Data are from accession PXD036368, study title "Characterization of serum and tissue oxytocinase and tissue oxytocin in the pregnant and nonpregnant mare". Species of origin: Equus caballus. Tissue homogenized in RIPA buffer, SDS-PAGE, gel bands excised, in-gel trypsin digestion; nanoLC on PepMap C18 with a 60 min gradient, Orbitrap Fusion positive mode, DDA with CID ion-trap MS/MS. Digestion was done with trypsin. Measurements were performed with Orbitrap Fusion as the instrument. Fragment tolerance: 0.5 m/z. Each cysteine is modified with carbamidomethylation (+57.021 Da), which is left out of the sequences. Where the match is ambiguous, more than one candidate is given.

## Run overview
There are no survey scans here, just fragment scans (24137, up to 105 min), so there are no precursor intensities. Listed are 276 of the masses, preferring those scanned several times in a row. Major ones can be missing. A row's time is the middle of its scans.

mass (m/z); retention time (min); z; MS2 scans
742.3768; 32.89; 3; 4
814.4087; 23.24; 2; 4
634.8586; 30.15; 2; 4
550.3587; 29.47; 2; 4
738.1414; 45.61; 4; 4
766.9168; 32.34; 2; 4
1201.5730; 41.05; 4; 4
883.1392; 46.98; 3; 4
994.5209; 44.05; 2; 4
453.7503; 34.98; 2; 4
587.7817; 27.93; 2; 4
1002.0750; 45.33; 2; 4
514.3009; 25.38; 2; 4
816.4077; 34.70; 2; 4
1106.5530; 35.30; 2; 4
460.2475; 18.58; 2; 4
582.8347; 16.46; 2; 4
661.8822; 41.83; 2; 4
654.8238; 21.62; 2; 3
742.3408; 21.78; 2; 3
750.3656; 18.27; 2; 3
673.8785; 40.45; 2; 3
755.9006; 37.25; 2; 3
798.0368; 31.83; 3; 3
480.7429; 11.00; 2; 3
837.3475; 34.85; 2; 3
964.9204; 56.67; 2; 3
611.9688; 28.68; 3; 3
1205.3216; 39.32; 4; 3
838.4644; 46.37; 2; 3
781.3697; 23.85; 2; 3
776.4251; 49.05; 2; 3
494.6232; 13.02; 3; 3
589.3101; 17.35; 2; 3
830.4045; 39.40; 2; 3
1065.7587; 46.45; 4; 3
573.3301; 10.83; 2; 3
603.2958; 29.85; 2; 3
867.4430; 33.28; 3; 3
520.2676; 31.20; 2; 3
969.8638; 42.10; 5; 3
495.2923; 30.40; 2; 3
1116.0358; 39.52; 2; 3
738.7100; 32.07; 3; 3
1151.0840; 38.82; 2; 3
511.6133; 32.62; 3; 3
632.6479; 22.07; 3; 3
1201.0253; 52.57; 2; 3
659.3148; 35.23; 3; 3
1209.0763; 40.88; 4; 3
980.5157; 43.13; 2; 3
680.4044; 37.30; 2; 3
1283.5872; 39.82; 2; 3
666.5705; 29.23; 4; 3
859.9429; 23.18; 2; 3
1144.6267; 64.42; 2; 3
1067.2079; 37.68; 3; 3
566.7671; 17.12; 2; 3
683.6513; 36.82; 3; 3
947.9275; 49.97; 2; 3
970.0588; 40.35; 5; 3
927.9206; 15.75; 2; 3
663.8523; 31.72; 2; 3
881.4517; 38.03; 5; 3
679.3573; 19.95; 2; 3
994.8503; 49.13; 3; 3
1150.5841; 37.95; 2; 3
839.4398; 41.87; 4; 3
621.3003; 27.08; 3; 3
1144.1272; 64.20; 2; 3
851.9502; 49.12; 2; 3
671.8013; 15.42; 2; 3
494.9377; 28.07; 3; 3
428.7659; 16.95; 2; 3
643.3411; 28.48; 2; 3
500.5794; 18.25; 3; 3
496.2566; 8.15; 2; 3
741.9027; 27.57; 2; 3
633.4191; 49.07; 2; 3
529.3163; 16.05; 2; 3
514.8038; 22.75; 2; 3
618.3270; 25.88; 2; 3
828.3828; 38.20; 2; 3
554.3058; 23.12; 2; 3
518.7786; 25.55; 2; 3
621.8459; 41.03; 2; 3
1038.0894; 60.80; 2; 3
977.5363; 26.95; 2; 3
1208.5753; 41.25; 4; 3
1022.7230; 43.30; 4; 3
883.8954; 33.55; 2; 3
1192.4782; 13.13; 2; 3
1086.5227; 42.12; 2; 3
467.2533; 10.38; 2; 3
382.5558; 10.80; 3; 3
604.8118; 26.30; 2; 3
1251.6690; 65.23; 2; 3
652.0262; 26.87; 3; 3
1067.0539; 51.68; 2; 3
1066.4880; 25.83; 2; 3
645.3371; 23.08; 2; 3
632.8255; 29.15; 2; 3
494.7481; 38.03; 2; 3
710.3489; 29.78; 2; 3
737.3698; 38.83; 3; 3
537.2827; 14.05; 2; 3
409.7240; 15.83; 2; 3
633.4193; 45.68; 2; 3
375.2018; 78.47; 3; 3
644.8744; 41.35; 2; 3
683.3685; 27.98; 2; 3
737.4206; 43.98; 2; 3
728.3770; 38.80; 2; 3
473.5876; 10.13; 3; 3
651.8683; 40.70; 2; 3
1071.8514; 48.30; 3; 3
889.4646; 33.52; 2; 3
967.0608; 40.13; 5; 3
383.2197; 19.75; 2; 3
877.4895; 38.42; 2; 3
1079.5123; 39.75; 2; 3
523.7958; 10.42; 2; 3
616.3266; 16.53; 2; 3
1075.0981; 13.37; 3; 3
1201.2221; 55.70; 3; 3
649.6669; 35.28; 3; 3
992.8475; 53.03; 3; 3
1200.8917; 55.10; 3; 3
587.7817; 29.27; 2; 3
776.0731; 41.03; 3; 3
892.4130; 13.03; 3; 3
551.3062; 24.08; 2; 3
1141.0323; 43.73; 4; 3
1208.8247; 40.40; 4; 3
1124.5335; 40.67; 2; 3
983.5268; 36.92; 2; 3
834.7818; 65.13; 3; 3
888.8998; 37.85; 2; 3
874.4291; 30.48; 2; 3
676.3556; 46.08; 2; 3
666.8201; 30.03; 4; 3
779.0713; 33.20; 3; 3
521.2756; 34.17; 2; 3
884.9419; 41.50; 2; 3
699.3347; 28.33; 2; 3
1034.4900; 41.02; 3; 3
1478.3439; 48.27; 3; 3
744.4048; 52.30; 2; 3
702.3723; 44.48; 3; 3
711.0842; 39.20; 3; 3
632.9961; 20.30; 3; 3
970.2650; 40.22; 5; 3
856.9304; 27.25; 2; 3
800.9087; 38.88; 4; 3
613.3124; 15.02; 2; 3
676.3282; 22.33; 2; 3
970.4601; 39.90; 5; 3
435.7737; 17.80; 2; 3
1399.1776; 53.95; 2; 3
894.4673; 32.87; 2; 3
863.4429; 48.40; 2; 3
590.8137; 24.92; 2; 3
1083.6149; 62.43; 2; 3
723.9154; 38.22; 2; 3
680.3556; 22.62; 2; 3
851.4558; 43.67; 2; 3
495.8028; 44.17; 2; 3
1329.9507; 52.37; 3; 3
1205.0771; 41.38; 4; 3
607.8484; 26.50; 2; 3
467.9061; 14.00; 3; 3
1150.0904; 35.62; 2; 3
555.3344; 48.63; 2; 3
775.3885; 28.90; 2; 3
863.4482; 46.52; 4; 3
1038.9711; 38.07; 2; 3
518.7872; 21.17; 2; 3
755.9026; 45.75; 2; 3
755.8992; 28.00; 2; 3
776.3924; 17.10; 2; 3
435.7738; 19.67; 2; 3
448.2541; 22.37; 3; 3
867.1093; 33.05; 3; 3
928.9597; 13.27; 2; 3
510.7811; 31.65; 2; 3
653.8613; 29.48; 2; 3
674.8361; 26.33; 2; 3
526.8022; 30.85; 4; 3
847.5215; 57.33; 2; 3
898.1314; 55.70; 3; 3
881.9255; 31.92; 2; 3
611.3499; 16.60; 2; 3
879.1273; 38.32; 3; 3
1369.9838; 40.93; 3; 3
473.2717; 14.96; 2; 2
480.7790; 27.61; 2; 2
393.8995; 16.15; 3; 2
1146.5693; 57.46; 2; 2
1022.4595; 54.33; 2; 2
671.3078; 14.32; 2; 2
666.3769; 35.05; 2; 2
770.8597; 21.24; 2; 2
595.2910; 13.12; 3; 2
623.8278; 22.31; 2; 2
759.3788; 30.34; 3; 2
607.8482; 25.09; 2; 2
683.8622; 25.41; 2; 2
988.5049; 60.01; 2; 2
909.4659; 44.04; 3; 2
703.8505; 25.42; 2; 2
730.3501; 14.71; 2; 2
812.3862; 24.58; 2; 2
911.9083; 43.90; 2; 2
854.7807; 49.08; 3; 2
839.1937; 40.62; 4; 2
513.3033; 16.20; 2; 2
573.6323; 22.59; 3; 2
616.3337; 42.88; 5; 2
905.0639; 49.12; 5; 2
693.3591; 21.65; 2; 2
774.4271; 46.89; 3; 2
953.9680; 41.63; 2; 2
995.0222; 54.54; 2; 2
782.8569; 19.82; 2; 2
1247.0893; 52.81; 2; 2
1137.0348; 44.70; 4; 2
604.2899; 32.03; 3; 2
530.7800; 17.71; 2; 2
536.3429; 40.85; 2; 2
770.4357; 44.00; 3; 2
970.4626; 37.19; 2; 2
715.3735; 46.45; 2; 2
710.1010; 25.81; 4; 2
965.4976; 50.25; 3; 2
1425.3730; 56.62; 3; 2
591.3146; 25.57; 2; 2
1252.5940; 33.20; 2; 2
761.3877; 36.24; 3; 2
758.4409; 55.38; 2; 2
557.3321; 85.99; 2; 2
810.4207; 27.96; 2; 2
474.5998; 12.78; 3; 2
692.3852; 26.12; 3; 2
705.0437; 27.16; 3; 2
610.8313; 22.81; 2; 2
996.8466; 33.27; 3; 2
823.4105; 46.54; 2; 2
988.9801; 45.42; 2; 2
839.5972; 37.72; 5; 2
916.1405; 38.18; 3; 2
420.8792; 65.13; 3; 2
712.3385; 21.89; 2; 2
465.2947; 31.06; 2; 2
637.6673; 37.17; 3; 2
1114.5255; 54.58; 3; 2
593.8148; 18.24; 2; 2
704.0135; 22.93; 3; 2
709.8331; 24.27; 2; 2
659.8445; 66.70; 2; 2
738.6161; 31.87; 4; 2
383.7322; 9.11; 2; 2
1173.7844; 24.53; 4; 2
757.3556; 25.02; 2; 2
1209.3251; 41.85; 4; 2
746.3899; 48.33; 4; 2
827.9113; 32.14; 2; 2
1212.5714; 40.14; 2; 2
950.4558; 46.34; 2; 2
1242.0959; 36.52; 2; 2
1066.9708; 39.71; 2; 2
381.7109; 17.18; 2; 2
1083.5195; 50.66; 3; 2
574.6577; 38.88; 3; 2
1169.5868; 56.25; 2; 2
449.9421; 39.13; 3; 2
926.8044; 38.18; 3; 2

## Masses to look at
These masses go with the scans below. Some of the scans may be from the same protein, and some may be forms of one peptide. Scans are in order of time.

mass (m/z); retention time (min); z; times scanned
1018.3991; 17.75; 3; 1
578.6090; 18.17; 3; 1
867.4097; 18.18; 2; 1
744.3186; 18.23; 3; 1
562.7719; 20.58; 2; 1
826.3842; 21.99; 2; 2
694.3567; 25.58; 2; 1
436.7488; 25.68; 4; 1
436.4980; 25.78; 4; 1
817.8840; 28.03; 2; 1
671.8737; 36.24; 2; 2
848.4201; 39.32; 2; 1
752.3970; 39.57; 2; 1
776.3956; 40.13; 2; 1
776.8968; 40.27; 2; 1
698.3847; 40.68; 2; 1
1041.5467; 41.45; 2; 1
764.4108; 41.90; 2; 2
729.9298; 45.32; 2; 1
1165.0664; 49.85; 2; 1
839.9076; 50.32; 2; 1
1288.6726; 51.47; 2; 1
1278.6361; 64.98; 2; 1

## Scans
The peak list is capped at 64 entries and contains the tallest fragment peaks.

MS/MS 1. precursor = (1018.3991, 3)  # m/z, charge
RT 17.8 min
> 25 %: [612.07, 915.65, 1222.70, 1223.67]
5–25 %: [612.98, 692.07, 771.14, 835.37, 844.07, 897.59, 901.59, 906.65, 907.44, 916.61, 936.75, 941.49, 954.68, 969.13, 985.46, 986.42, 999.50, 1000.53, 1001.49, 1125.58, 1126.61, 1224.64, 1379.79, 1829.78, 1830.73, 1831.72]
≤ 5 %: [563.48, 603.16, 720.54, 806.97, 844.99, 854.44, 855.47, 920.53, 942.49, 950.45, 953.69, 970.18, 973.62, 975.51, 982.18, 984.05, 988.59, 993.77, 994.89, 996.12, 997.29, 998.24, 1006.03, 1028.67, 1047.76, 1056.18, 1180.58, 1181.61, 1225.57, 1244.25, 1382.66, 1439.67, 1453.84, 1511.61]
Candidate: CDGTKDCLDDSDETGCPPSSCQSGQFK as its M+2 isotope, high, 99%
Peak assignments: {"y10^2": 563.48, "y11^2": 612.07, "b12^2 or y12^2": 692.07, "y13^2": 720.54, "y14^2": 771.14, "b14^2": 806.97, "y7": 854.44, "b16-18^2": 906.65, "b16^2": 915.65, "y17^2": 936.75, "y8": 941.49, "y8 iso1": 942.49, "b8": 950.45, "y9": 1028.67, "b19^2": 1056.18, "y10": 1125.58, "y10 iso1": 1126.61, "b10": 1180.58, "b10 iso1": 1181.61, "y11": 1222.70, "y11 iso1": 1223.67, "y13": 1439.67, "b13": 1511.61, "b16": 1829.78, "b16 iso1": 1830.73}

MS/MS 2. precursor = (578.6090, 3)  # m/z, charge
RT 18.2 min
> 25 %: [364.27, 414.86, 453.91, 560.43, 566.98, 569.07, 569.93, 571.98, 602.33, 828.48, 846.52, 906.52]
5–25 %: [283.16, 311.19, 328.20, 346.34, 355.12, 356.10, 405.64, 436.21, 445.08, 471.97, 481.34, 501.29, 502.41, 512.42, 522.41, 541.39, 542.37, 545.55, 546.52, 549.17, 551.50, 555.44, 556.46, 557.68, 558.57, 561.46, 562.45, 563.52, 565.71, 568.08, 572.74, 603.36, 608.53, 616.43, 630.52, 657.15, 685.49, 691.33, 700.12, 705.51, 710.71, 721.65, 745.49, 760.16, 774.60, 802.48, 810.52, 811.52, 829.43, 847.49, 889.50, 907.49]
Candidate: ANKFTETNPETYYR, high, 99%
Peak assignments: {"b6^2": 346.34, "y6^2": 414.86, "b8^2": 453.91, "y7^2": 471.97, "y3": 501.29, "y8^2": 522.41, "b10^2": 566.98, "y4": 602.33, "y4 iso1": 603.36, "b11-18^2": 608.53, "b6": 691.33, "y6-18": 810.52, "y6": 828.48, "y6 iso1": 829.43, "b8": 906.52, "b8 iso1": 907.49}

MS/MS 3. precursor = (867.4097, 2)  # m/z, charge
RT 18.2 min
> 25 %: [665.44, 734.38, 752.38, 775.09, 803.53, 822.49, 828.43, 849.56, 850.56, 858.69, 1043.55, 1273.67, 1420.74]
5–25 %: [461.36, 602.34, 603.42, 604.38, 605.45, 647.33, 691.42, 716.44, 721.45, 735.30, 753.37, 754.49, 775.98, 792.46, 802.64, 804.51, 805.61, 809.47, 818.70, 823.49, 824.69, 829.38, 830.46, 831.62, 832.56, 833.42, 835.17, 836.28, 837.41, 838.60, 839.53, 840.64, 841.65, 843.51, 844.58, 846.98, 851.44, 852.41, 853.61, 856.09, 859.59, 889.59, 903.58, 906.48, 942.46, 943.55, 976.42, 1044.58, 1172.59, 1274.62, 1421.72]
Same neutral mass as scan 2, at another charge and at about the same time. Recurring here: scan 2's b6, b8, y4 and y6.
Candidate: ANKFTETNPETYYR, high, 99%
Peak assignments: {"b4": 461.36, "y4": 602.34, "b6": 691.42, "y12^2": 775.09, "b7": 792.46, "y6": 828.43, "y6 iso1": 829.38, "p-18^2": 858.69, "b8": 906.48, "y7": 942.46, "y7 iso1": 943.55, "y8": 1043.55, "y8 iso1": 1044.58, "y9": 1172.59, "y10": 1273.67, "y10 iso1": 1274.62, "y11": 1420.74, "y11 iso1": 1421.72}

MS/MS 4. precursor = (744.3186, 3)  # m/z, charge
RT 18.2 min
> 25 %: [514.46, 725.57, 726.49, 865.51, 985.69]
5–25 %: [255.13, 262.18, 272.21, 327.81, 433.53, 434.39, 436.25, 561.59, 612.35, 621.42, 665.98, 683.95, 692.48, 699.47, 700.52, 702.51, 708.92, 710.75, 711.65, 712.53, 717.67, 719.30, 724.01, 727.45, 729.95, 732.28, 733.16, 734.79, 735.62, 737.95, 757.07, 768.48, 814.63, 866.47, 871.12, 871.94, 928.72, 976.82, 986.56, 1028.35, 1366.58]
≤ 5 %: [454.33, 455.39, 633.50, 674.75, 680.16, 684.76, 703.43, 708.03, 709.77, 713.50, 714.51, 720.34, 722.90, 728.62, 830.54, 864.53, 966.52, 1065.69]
Candidate: TCNDIDECKETPFVCSQK, high, 99%
Peak assignments: {"b2": 262.18, "y7^2": 433.53, "y10^2": 612.35, "y5": 621.42, "b10^2": 633.50, "b11^2": 683.95, "y11^2": 692.48, "y17^3": 710.75, "b6": 719.30, "b6 iso1": 720.34, "b12^2": 732.28, "y12^2": 757.07, "y6": 768.48, "y13^2": 814.63, "y7": 865.51, "y7 iso1": 866.47, "y14^2": 871.12, "y15^2": 928.72, "y8": 966.52, "y16^2": 985.69, "y17^2": 1065.69, "b11": 1366.58}

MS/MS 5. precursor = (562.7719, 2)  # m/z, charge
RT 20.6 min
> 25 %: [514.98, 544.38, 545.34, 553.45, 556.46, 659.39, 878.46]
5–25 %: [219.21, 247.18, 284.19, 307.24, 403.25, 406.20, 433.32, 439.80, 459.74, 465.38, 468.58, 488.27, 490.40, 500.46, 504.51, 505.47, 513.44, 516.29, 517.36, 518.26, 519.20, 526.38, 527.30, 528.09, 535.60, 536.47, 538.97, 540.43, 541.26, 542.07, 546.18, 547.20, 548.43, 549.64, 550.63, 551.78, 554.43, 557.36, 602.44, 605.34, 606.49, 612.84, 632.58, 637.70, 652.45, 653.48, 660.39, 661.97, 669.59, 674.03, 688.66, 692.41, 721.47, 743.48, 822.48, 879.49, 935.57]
Candidate: VFWSDGTQGK, high, 99%
Peak assignments: {"a2": 219.21, "b2": 247.18, "y4 or b3": 433.32, "y8^2": 439.80, "y5": 490.40, "y9^2": 513.44, "p-18^2": 553.45, "y6": 605.34, "y7 or b6": 692.41, "y8": 878.46, "y8 iso1": 879.49}

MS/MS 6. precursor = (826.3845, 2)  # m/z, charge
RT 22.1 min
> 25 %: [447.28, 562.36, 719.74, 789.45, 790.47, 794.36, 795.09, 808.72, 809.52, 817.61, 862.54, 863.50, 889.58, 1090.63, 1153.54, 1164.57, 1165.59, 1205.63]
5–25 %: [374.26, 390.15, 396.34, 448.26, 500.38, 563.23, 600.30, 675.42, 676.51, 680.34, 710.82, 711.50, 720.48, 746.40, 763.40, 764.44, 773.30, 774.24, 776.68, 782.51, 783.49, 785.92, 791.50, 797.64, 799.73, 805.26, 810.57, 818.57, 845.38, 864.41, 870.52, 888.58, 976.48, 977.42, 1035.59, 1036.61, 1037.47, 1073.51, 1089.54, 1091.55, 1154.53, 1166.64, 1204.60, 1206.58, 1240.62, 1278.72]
Candidate: VNCIEM[Oxidation]VNLDGSQR as its M+1 isotope, high, 98%
Peak assignments: {"b3": 374.26, "y3": 390.15, "y4": 447.28, "y5": 562.36, "y5 iso1": 563.23, "y6": 675.42, "y12^2": 719.74, "b6-17": 746.40, "b6": 763.40, "b6 iso1": 764.44, "y7": 789.45, "b7-17": 845.38, "b7": 862.54, "y8-18": 870.52, "y8": 888.58, "b8": 976.48, "y9": 1035.59, "b9": 1089.54, "y10": 1164.57, "b10": 1204.60}

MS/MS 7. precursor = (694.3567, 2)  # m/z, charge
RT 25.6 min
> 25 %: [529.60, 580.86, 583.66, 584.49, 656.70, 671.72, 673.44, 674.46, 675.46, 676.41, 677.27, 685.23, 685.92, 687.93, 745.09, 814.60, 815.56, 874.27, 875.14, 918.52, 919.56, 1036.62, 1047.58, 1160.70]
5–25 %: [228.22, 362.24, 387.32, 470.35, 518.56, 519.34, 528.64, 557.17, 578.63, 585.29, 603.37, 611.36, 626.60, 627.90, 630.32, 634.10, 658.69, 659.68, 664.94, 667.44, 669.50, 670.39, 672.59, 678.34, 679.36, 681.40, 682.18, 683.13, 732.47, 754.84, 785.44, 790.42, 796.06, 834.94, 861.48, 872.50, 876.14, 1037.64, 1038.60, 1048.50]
Candidate: INIEGEESEVIR, high, 99%
Peak assignments: {"b2": 228.22, "y3": 387.32, "b4": 470.35, "y10^2": 580.86, "y5": 603.37, "p-18^2": 685.23, "y6": 732.47, "b7": 785.44, "y7": 861.48, "b8": 872.50, "y8": 918.52, "y8 iso1": 919.56, "y9": 1047.58, "y9 iso1": 1048.50, "y10": 1160.70}

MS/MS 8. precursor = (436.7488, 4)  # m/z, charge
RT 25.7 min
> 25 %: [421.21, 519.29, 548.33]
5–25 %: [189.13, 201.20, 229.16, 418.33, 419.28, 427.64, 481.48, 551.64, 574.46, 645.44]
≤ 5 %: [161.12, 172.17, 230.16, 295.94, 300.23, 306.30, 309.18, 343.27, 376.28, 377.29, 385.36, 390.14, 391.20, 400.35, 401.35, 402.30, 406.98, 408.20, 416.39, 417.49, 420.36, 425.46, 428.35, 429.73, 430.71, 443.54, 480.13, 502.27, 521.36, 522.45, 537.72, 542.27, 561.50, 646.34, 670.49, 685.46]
Candidate: TSLRPFGVTVYHPLR as its M+1 isotope, high, 99%
Peak assignments: {"a2": 161.12, "b2": 189.13, "y3": 385.36, "b8-18^2 or b8-17^2": 421.21, "b8^2": 429.73, "y7^2": 443.54, "y13^3": 519.29, "y14^3": 548.33}

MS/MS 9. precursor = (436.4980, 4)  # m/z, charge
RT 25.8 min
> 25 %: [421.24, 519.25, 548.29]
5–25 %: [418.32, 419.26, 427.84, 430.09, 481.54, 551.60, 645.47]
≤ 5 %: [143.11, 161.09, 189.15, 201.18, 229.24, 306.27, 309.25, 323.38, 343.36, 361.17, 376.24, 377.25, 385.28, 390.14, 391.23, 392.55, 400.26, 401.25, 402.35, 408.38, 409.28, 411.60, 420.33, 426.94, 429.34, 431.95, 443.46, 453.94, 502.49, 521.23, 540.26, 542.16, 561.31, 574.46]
Candidate: TSLRPFGVTVYHPLR, high, 98%
Peak assignments: {"a2": 161.09, "b2": 189.15, "y3": 385.28, "y7^2": 443.46, "y13^3": 519.25, "y14^3": 548.29}

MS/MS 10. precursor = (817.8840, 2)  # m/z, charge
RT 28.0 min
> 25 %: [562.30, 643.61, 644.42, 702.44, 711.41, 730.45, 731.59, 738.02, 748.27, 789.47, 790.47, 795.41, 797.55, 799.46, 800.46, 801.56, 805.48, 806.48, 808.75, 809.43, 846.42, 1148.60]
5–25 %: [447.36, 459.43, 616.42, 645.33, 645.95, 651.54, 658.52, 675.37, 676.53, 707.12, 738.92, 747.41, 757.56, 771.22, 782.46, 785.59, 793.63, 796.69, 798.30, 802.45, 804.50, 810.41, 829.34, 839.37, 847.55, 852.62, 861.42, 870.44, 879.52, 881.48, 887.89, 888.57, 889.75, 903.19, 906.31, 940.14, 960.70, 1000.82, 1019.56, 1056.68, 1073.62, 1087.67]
Candidate: VNCIEMVNLDGSQR, high, 99%
Peak assignments: {"y4": 447.36, "y5": 562.30, "b5": 616.42, "y6": 675.37, "y12^2": 711.41, "b6": 747.41, "y7": 789.47, "y7 iso1": 790.47, "p-18^2": 808.75, "b7": 846.42, "b7 iso1": 847.55, "y8": 888.57, "y8 iso1": 889.75, "y9": 1019.56, "b9": 1073.62, "y10": 1148.60}

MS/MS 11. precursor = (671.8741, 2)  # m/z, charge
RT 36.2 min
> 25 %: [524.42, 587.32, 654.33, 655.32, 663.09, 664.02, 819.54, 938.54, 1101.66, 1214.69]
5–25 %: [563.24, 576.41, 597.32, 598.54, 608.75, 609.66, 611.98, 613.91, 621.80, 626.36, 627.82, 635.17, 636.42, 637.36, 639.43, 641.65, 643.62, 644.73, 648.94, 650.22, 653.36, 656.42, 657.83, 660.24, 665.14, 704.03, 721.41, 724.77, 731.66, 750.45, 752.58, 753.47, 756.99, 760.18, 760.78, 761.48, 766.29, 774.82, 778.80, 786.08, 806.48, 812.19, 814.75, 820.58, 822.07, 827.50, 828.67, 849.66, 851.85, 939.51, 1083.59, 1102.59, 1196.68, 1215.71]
Candidate: KLYWLDTYLK, high, 99%
Peak assignments: {"y4": 524.42, "y5": 639.43, "p-18^2": 663.09, "y6": 752.58, "b6": 819.54, "b6 iso1": 820.58, "y7": 938.54, "y7 iso1": 939.51, "b8": 1083.59, "y8": 1101.66, "y8 iso1": 1102.59, "b9": 1196.68, "y9": 1214.69, "y9 iso1": 1215.71}

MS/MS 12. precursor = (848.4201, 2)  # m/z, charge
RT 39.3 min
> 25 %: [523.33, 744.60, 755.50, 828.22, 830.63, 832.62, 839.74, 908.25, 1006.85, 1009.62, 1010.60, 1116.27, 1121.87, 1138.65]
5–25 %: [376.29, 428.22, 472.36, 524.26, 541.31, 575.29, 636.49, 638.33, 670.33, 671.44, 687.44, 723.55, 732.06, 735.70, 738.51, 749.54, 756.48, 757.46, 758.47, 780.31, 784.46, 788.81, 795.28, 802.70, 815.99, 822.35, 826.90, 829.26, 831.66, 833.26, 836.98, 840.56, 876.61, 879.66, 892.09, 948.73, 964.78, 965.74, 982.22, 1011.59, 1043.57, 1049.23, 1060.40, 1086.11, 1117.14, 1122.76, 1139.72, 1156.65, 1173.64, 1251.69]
Candidate: QNSDIEPYLIFSNR, high, 99%
Peak assignments: {"y3": 376.29, "b4-17": 428.22, "y4": 523.33, "y4 iso1": 524.26, "b5-17": 541.31, "y5": 636.49, "b6-17": 670.33, "b6-17 iso1": 671.44, "b6": 687.44, "y6": 749.54, "b7 or y13^2": 784.46, "p-18^2": 839.74, "y8": 1009.62, "y8 iso1": 1010.60, "b9-17": 1043.57, "b9": 1060.40, "y9": 1138.65, "y9 iso1": 1139.72, "b10-17": 1156.65, "b10": 1173.64, "y10": 1251.69}

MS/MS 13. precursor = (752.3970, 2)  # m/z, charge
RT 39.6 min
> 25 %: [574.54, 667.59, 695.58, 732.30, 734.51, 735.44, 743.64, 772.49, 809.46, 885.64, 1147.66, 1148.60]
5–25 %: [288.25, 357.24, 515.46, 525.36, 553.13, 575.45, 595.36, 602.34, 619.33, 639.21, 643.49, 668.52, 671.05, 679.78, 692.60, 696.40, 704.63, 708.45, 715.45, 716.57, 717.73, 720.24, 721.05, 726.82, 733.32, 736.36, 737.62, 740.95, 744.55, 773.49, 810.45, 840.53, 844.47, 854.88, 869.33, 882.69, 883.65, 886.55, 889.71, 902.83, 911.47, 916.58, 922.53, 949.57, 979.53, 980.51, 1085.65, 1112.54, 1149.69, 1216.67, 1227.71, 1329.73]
Candidate: LGWPAGITLDM[Oxidation]VSK, high, 99%
Peak assignments: {"b3": 357.24, "b5": 525.36, "y11^2": 574.54, "y5": 595.36, "y12^2": 667.59, "b7": 695.58, "b7 iso1": 696.40, "y6": 708.45, "p-18^2": 743.64, "y7": 809.46, "y7 iso1": 810.45, "y8": 922.53, "y9": 979.53, "y9 iso1": 980.51, "y11": 1147.66, "y11 iso1": 1148.60}

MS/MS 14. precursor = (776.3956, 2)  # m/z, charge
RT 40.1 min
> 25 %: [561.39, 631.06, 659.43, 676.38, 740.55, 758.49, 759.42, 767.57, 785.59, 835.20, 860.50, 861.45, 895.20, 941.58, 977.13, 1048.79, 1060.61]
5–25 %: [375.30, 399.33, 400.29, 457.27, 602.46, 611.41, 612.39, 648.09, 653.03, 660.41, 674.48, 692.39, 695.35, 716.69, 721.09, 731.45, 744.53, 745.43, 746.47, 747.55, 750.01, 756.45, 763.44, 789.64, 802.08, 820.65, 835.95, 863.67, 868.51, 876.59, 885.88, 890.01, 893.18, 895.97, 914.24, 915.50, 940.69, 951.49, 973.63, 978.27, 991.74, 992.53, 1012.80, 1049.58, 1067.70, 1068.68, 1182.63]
Candidate: LGSSM[Oxidation]SLALDWISR, high, 99%
Peak assignments: {"y3": 375.30, "y4": 561.39, "y11^2": 648.09, "y5": 676.38, "b7": 692.39, "b8-18": 745.43, "b8": 763.44, "p-18^2": 767.57, "y7": 860.50, "y7 iso1": 861.45, "b9": 876.59, "y8": 973.63, "y9": 1060.61}

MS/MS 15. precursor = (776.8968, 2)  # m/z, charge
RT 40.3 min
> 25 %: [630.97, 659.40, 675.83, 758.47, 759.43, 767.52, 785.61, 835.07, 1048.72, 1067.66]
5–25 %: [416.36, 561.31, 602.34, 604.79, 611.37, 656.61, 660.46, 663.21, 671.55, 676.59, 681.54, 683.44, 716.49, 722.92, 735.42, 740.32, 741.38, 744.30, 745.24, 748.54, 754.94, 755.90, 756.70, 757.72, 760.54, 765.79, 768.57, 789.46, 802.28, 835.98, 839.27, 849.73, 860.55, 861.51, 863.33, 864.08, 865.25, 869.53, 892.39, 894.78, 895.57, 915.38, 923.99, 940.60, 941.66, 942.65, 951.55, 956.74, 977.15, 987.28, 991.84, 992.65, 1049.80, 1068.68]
Candidate: LGSSM[Oxidation]SLALDWISR as its M+1 isotope, low, 40%
Peak assignments: {"y4 or b6-18": 561.31, "p-18^2": 767.52, "y6": 789.46, "y7": 860.55}

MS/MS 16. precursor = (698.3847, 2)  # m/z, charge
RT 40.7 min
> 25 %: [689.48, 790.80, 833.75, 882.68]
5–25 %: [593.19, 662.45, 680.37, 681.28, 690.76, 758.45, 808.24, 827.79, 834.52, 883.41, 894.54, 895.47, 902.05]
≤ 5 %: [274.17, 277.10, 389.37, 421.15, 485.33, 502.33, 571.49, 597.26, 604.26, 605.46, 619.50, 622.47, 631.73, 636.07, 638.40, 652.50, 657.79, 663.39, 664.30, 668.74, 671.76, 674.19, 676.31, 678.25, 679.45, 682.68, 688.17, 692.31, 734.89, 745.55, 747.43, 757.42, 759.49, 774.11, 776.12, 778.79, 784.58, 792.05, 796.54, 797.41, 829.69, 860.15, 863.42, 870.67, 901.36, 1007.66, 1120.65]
Candidate: QFLIFSSEVAVR, fairly high, 90%
Peak assignments: {"y2": 274.17, "b3": 389.37, "b4-17": 485.33, "b4": 502.33, "p-18^2": 689.48, "y7": 747.43, "y8": 894.54, "y8 iso1": 895.47, "y9": 1007.66, "y10": 1120.65}

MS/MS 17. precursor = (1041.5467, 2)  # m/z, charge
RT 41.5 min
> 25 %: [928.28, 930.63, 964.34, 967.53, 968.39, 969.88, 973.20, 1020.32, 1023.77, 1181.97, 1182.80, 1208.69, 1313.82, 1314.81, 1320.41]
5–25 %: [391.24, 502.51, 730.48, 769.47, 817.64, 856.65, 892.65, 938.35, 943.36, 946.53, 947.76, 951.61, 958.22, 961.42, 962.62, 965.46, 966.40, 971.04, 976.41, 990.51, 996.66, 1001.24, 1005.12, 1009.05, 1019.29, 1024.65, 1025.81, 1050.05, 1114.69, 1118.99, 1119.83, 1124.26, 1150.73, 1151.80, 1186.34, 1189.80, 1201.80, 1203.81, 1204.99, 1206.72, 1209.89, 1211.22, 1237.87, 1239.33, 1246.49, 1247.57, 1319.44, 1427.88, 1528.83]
Candidate: NLYYTNPGTQSIEVLTLR, high, 99%
Peak assignments: {"b3": 391.24, "y4": 502.51, "y6": 730.48, "b6": 769.47, "y16^2": 928.28, "y8": 930.63, "y12": 1313.82, "y12 iso1": 1314.81, "y13": 1427.88, "y14": 1528.83}

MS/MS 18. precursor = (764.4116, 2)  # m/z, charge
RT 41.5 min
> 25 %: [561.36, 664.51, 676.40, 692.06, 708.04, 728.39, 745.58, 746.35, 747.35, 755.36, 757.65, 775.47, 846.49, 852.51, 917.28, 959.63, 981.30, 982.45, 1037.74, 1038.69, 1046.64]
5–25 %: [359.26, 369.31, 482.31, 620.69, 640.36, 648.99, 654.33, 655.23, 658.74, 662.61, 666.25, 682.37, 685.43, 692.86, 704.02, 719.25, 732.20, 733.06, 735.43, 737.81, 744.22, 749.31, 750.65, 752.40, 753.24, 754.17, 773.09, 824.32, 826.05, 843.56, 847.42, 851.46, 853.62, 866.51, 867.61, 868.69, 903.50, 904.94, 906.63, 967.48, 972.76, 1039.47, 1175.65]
Candidate: LPAAESLAVDWVTR, high, 99%
Peak assignments: {"b5": 482.31, "y4": 561.36, "y5": 676.40, "b7": 682.37, "y13^2": 708.04, "b8-18": 735.43, "p-18^2": 755.36, "y6": 775.47, "y7": 846.49, "y7 iso1": 847.42, "b9": 852.51, "b9 iso1": 853.62, "y8": 959.63, "b10": 967.48, "y9": 1046.64, "y10": 1175.65}

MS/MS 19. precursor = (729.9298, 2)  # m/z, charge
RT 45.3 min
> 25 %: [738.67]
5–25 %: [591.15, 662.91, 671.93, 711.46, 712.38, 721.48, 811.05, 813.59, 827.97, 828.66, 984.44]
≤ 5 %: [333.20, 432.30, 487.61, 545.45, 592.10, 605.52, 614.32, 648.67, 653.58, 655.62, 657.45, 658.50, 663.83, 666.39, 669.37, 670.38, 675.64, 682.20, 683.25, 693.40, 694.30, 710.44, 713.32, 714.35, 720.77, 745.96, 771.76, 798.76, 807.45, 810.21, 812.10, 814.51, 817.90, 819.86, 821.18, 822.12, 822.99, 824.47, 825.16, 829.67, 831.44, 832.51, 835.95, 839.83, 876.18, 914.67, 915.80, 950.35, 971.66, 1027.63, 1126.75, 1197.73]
Candidate: VTASESLLLLVASR, fairly high, 90%
Peak assignments: {"y4": 432.30, "y5": 545.45, "b10": 1027.63}

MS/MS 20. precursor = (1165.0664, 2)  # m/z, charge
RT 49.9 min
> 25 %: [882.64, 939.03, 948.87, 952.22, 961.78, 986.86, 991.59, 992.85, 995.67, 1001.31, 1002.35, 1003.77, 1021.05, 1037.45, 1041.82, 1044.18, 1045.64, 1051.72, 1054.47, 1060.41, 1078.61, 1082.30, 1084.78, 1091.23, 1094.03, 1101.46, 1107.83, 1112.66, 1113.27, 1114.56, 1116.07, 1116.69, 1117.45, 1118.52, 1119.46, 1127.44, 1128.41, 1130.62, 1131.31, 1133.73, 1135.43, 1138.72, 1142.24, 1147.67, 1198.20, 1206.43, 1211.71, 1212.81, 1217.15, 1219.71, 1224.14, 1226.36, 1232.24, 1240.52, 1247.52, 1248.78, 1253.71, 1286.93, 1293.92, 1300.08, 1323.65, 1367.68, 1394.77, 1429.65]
Candidate: EVVTASM[Oxidation]VEGVESLSFDWISK, fairly high, 90%
Peak assignments: {"y8": 995.67, "b11": 1118.52, "b11 iso1": 1119.46, "y10": 1211.71, "y10 iso1": 1212.81, "b12": 1247.52, "y12": 1367.68}

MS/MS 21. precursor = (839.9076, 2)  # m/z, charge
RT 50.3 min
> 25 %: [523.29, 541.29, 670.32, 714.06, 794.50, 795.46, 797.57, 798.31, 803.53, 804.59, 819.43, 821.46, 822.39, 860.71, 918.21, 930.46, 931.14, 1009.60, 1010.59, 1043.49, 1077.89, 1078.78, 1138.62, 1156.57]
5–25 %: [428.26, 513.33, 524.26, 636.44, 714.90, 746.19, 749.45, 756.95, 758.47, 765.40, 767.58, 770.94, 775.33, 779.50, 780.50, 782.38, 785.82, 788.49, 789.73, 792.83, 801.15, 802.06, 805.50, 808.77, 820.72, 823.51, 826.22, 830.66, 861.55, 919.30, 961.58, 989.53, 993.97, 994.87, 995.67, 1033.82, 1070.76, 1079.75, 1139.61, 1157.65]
Compared with scan 12, this peptide measures about 17.03 Da lighter. The peaks in common include scan 12's y4, y5, y6, y8 and y9. Shifted by that mass: that scan's b6 to 670.32, b9 to 1043.49, b10 to 1156.57.
Candidate: [Gln->pyro-Glu]-QNSDIEPYLIFSNR, high, 99%
Peak assignments: {"b4": 428.26, "a5": 513.33, "y4": 523.29, "b5": 541.29, "y5": 636.44, "b6": 670.32, "y6": 749.45, "b8": 930.46, "y8": 1009.60, "y8 iso1": 1010.59, "b9": 1043.49, "y9": 1138.62, "b10": 1156.57, "b10 iso1": 1157.65}

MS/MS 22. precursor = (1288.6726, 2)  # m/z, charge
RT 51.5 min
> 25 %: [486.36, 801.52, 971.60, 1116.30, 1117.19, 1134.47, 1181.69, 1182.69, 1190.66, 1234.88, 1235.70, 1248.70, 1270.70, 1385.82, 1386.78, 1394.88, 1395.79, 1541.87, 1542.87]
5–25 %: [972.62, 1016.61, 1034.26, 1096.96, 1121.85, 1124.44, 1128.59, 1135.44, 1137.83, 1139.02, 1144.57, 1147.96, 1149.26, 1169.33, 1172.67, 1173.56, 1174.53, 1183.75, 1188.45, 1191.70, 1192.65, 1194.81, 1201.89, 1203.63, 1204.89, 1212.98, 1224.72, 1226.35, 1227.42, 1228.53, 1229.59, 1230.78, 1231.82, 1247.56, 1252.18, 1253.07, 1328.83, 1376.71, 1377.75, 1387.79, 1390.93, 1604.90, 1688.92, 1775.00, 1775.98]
Candidate: TLITNDGTAFGVGFPIGITVDPANGK as its M+1 isotope, fairly high, 90%
Peak assignments: {"y5": 486.36, "y8": 801.52, "y10": 971.60, "y10 iso1": 972.62, "b10-18": 1016.61, "b12-18": 1172.67, "b12-17": 1173.56, "b12-17 iso1": 1174.53, "y12": 1181.69, "y12 iso1": 1182.69, "b12": 1190.66, "b12 iso1": 1191.70, "b13": 1247.56, "y13": 1328.83, "b14-18": 1376.71, "b14-17": 1377.75, "y14": 1385.82, "y14 iso1": 1386.78, "b14": 1394.88, "b14 iso1": 1395.79, "y16": 1541.87, "y16 iso1": 1542.87, "b16": 1604.90, "y17": 1688.92, "b18": 1775.00, "b18 iso1": 1775.98}

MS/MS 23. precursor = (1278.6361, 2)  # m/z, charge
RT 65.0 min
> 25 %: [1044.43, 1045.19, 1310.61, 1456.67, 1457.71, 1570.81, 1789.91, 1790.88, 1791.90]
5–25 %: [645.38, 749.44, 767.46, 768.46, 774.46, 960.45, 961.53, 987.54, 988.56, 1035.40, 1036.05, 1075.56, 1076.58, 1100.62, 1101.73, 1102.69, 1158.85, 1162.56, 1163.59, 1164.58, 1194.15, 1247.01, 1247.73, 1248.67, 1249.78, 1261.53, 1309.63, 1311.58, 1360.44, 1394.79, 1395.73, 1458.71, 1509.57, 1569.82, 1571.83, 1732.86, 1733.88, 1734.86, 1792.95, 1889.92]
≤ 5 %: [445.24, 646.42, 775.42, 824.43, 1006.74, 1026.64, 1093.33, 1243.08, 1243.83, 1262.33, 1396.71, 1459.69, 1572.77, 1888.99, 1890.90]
Candidate: GIALDPTVGYLFFSDWESLSGGPK, high, 99%
Peak assignments: {"y5": 445.24, "y7": 645.38, "y7 iso1": 646.42, "b8-18": 749.44, "b8": 767.46, "b8 iso1": 768.46, "y8": 774.46, "b9": 824.43, "y9": 960.45, "b10": 987.54, "b10 iso1": 988.56, "y19^2": 1044.43, "y10": 1075.56, "b11": 1100.62, "y20^2": 1101.73, "y11": 1162.56, "b12": 1247.73, "b12 iso1": 1248.67, "y12": 1309.63, "b13": 1394.79, "b13 iso1": 1395.73, "y13": 1456.67, "y14": 1569.82, "y15": 1732.86, "y16": 1789.91, "y17": 1888.99}

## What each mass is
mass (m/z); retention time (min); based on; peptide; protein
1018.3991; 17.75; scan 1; CDGTKDCLDDSDETGCPPSSCQSGQFK as its M+2 isotope; LRP2
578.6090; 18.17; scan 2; ANKFTETNPETYYR; LRP2
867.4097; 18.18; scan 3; ANKFTETNPETYYR; LRP2
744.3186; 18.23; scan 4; TCNDIDECKETPFVCSQK; LRP2
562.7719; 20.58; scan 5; VFWSDGTQGK; LRP2
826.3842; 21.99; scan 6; VNCIEM[Oxidation]VNLDGSQR as its M+1 isotope; LRP2
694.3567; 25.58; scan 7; INIEGEESEVIR; LRP2
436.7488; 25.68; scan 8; TSLRPFGVTVYHPLR as its M+1 isotope; LRP2
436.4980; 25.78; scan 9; TSLRPFGVTVYHPLR; LRP2
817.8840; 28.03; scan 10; VNCIEMVNLDGSQR; LRP2
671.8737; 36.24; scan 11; KLYWLDTYLK; LRP2
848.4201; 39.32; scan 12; QNSDIEPYLIFSNR; LRP2
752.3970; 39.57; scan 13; LGWPAGITLDM[Oxidation]VSK; LRP2
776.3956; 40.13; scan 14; LGSSM[Oxidation]SLALDWISR; LRP2
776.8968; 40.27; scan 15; LGSSM[Oxidation]SLALDWISR as its M+1 isotope (only a guess); LRP2, if the peptide is right
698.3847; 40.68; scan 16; QFLIFSSEVAVR; LRP2
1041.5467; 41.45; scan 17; NLYYTNPGTQSIEVLTLR; LRP2
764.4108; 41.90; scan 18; LPAAESLAVDWVTR; LRP2
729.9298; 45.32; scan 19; VTASESLLLLVASR; LRP2
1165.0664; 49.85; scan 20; EVVTASM[Oxidation]VEGVESLSFDWISK; LRP2
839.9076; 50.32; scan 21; [Gln->pyro-Glu]-QNSDIEPYLIFSNR; LRP2
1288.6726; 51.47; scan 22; TLITNDGTAFGVGFPIGITVDPANGK as its M+1 isotope; LRP2
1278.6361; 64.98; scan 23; GIALDPTVGYLFFSDWESLSGGPK; LRP2

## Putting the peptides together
- Scans 1, 2, 3, 4, 5, 6, 7, 8, 9, 10, 11, 12, 13, 14, 16, 17, 18, 19, 20, 21, 22 and 23: 18 peptides of Low-density lipoprotein receptor-related protein 2 (LRP2, F6ZGI6). These scans cover residues 53-79, 493-506, 519-542, 561-574, 632-660, 714-725, 781-801, 1436-1449, 1486-1495, 1826-1857, 1865-1890, 2267-2278, 3155-3172, 3199-3212 and 3275-3298 of its 4662 residues. Scan 15 may belong here too.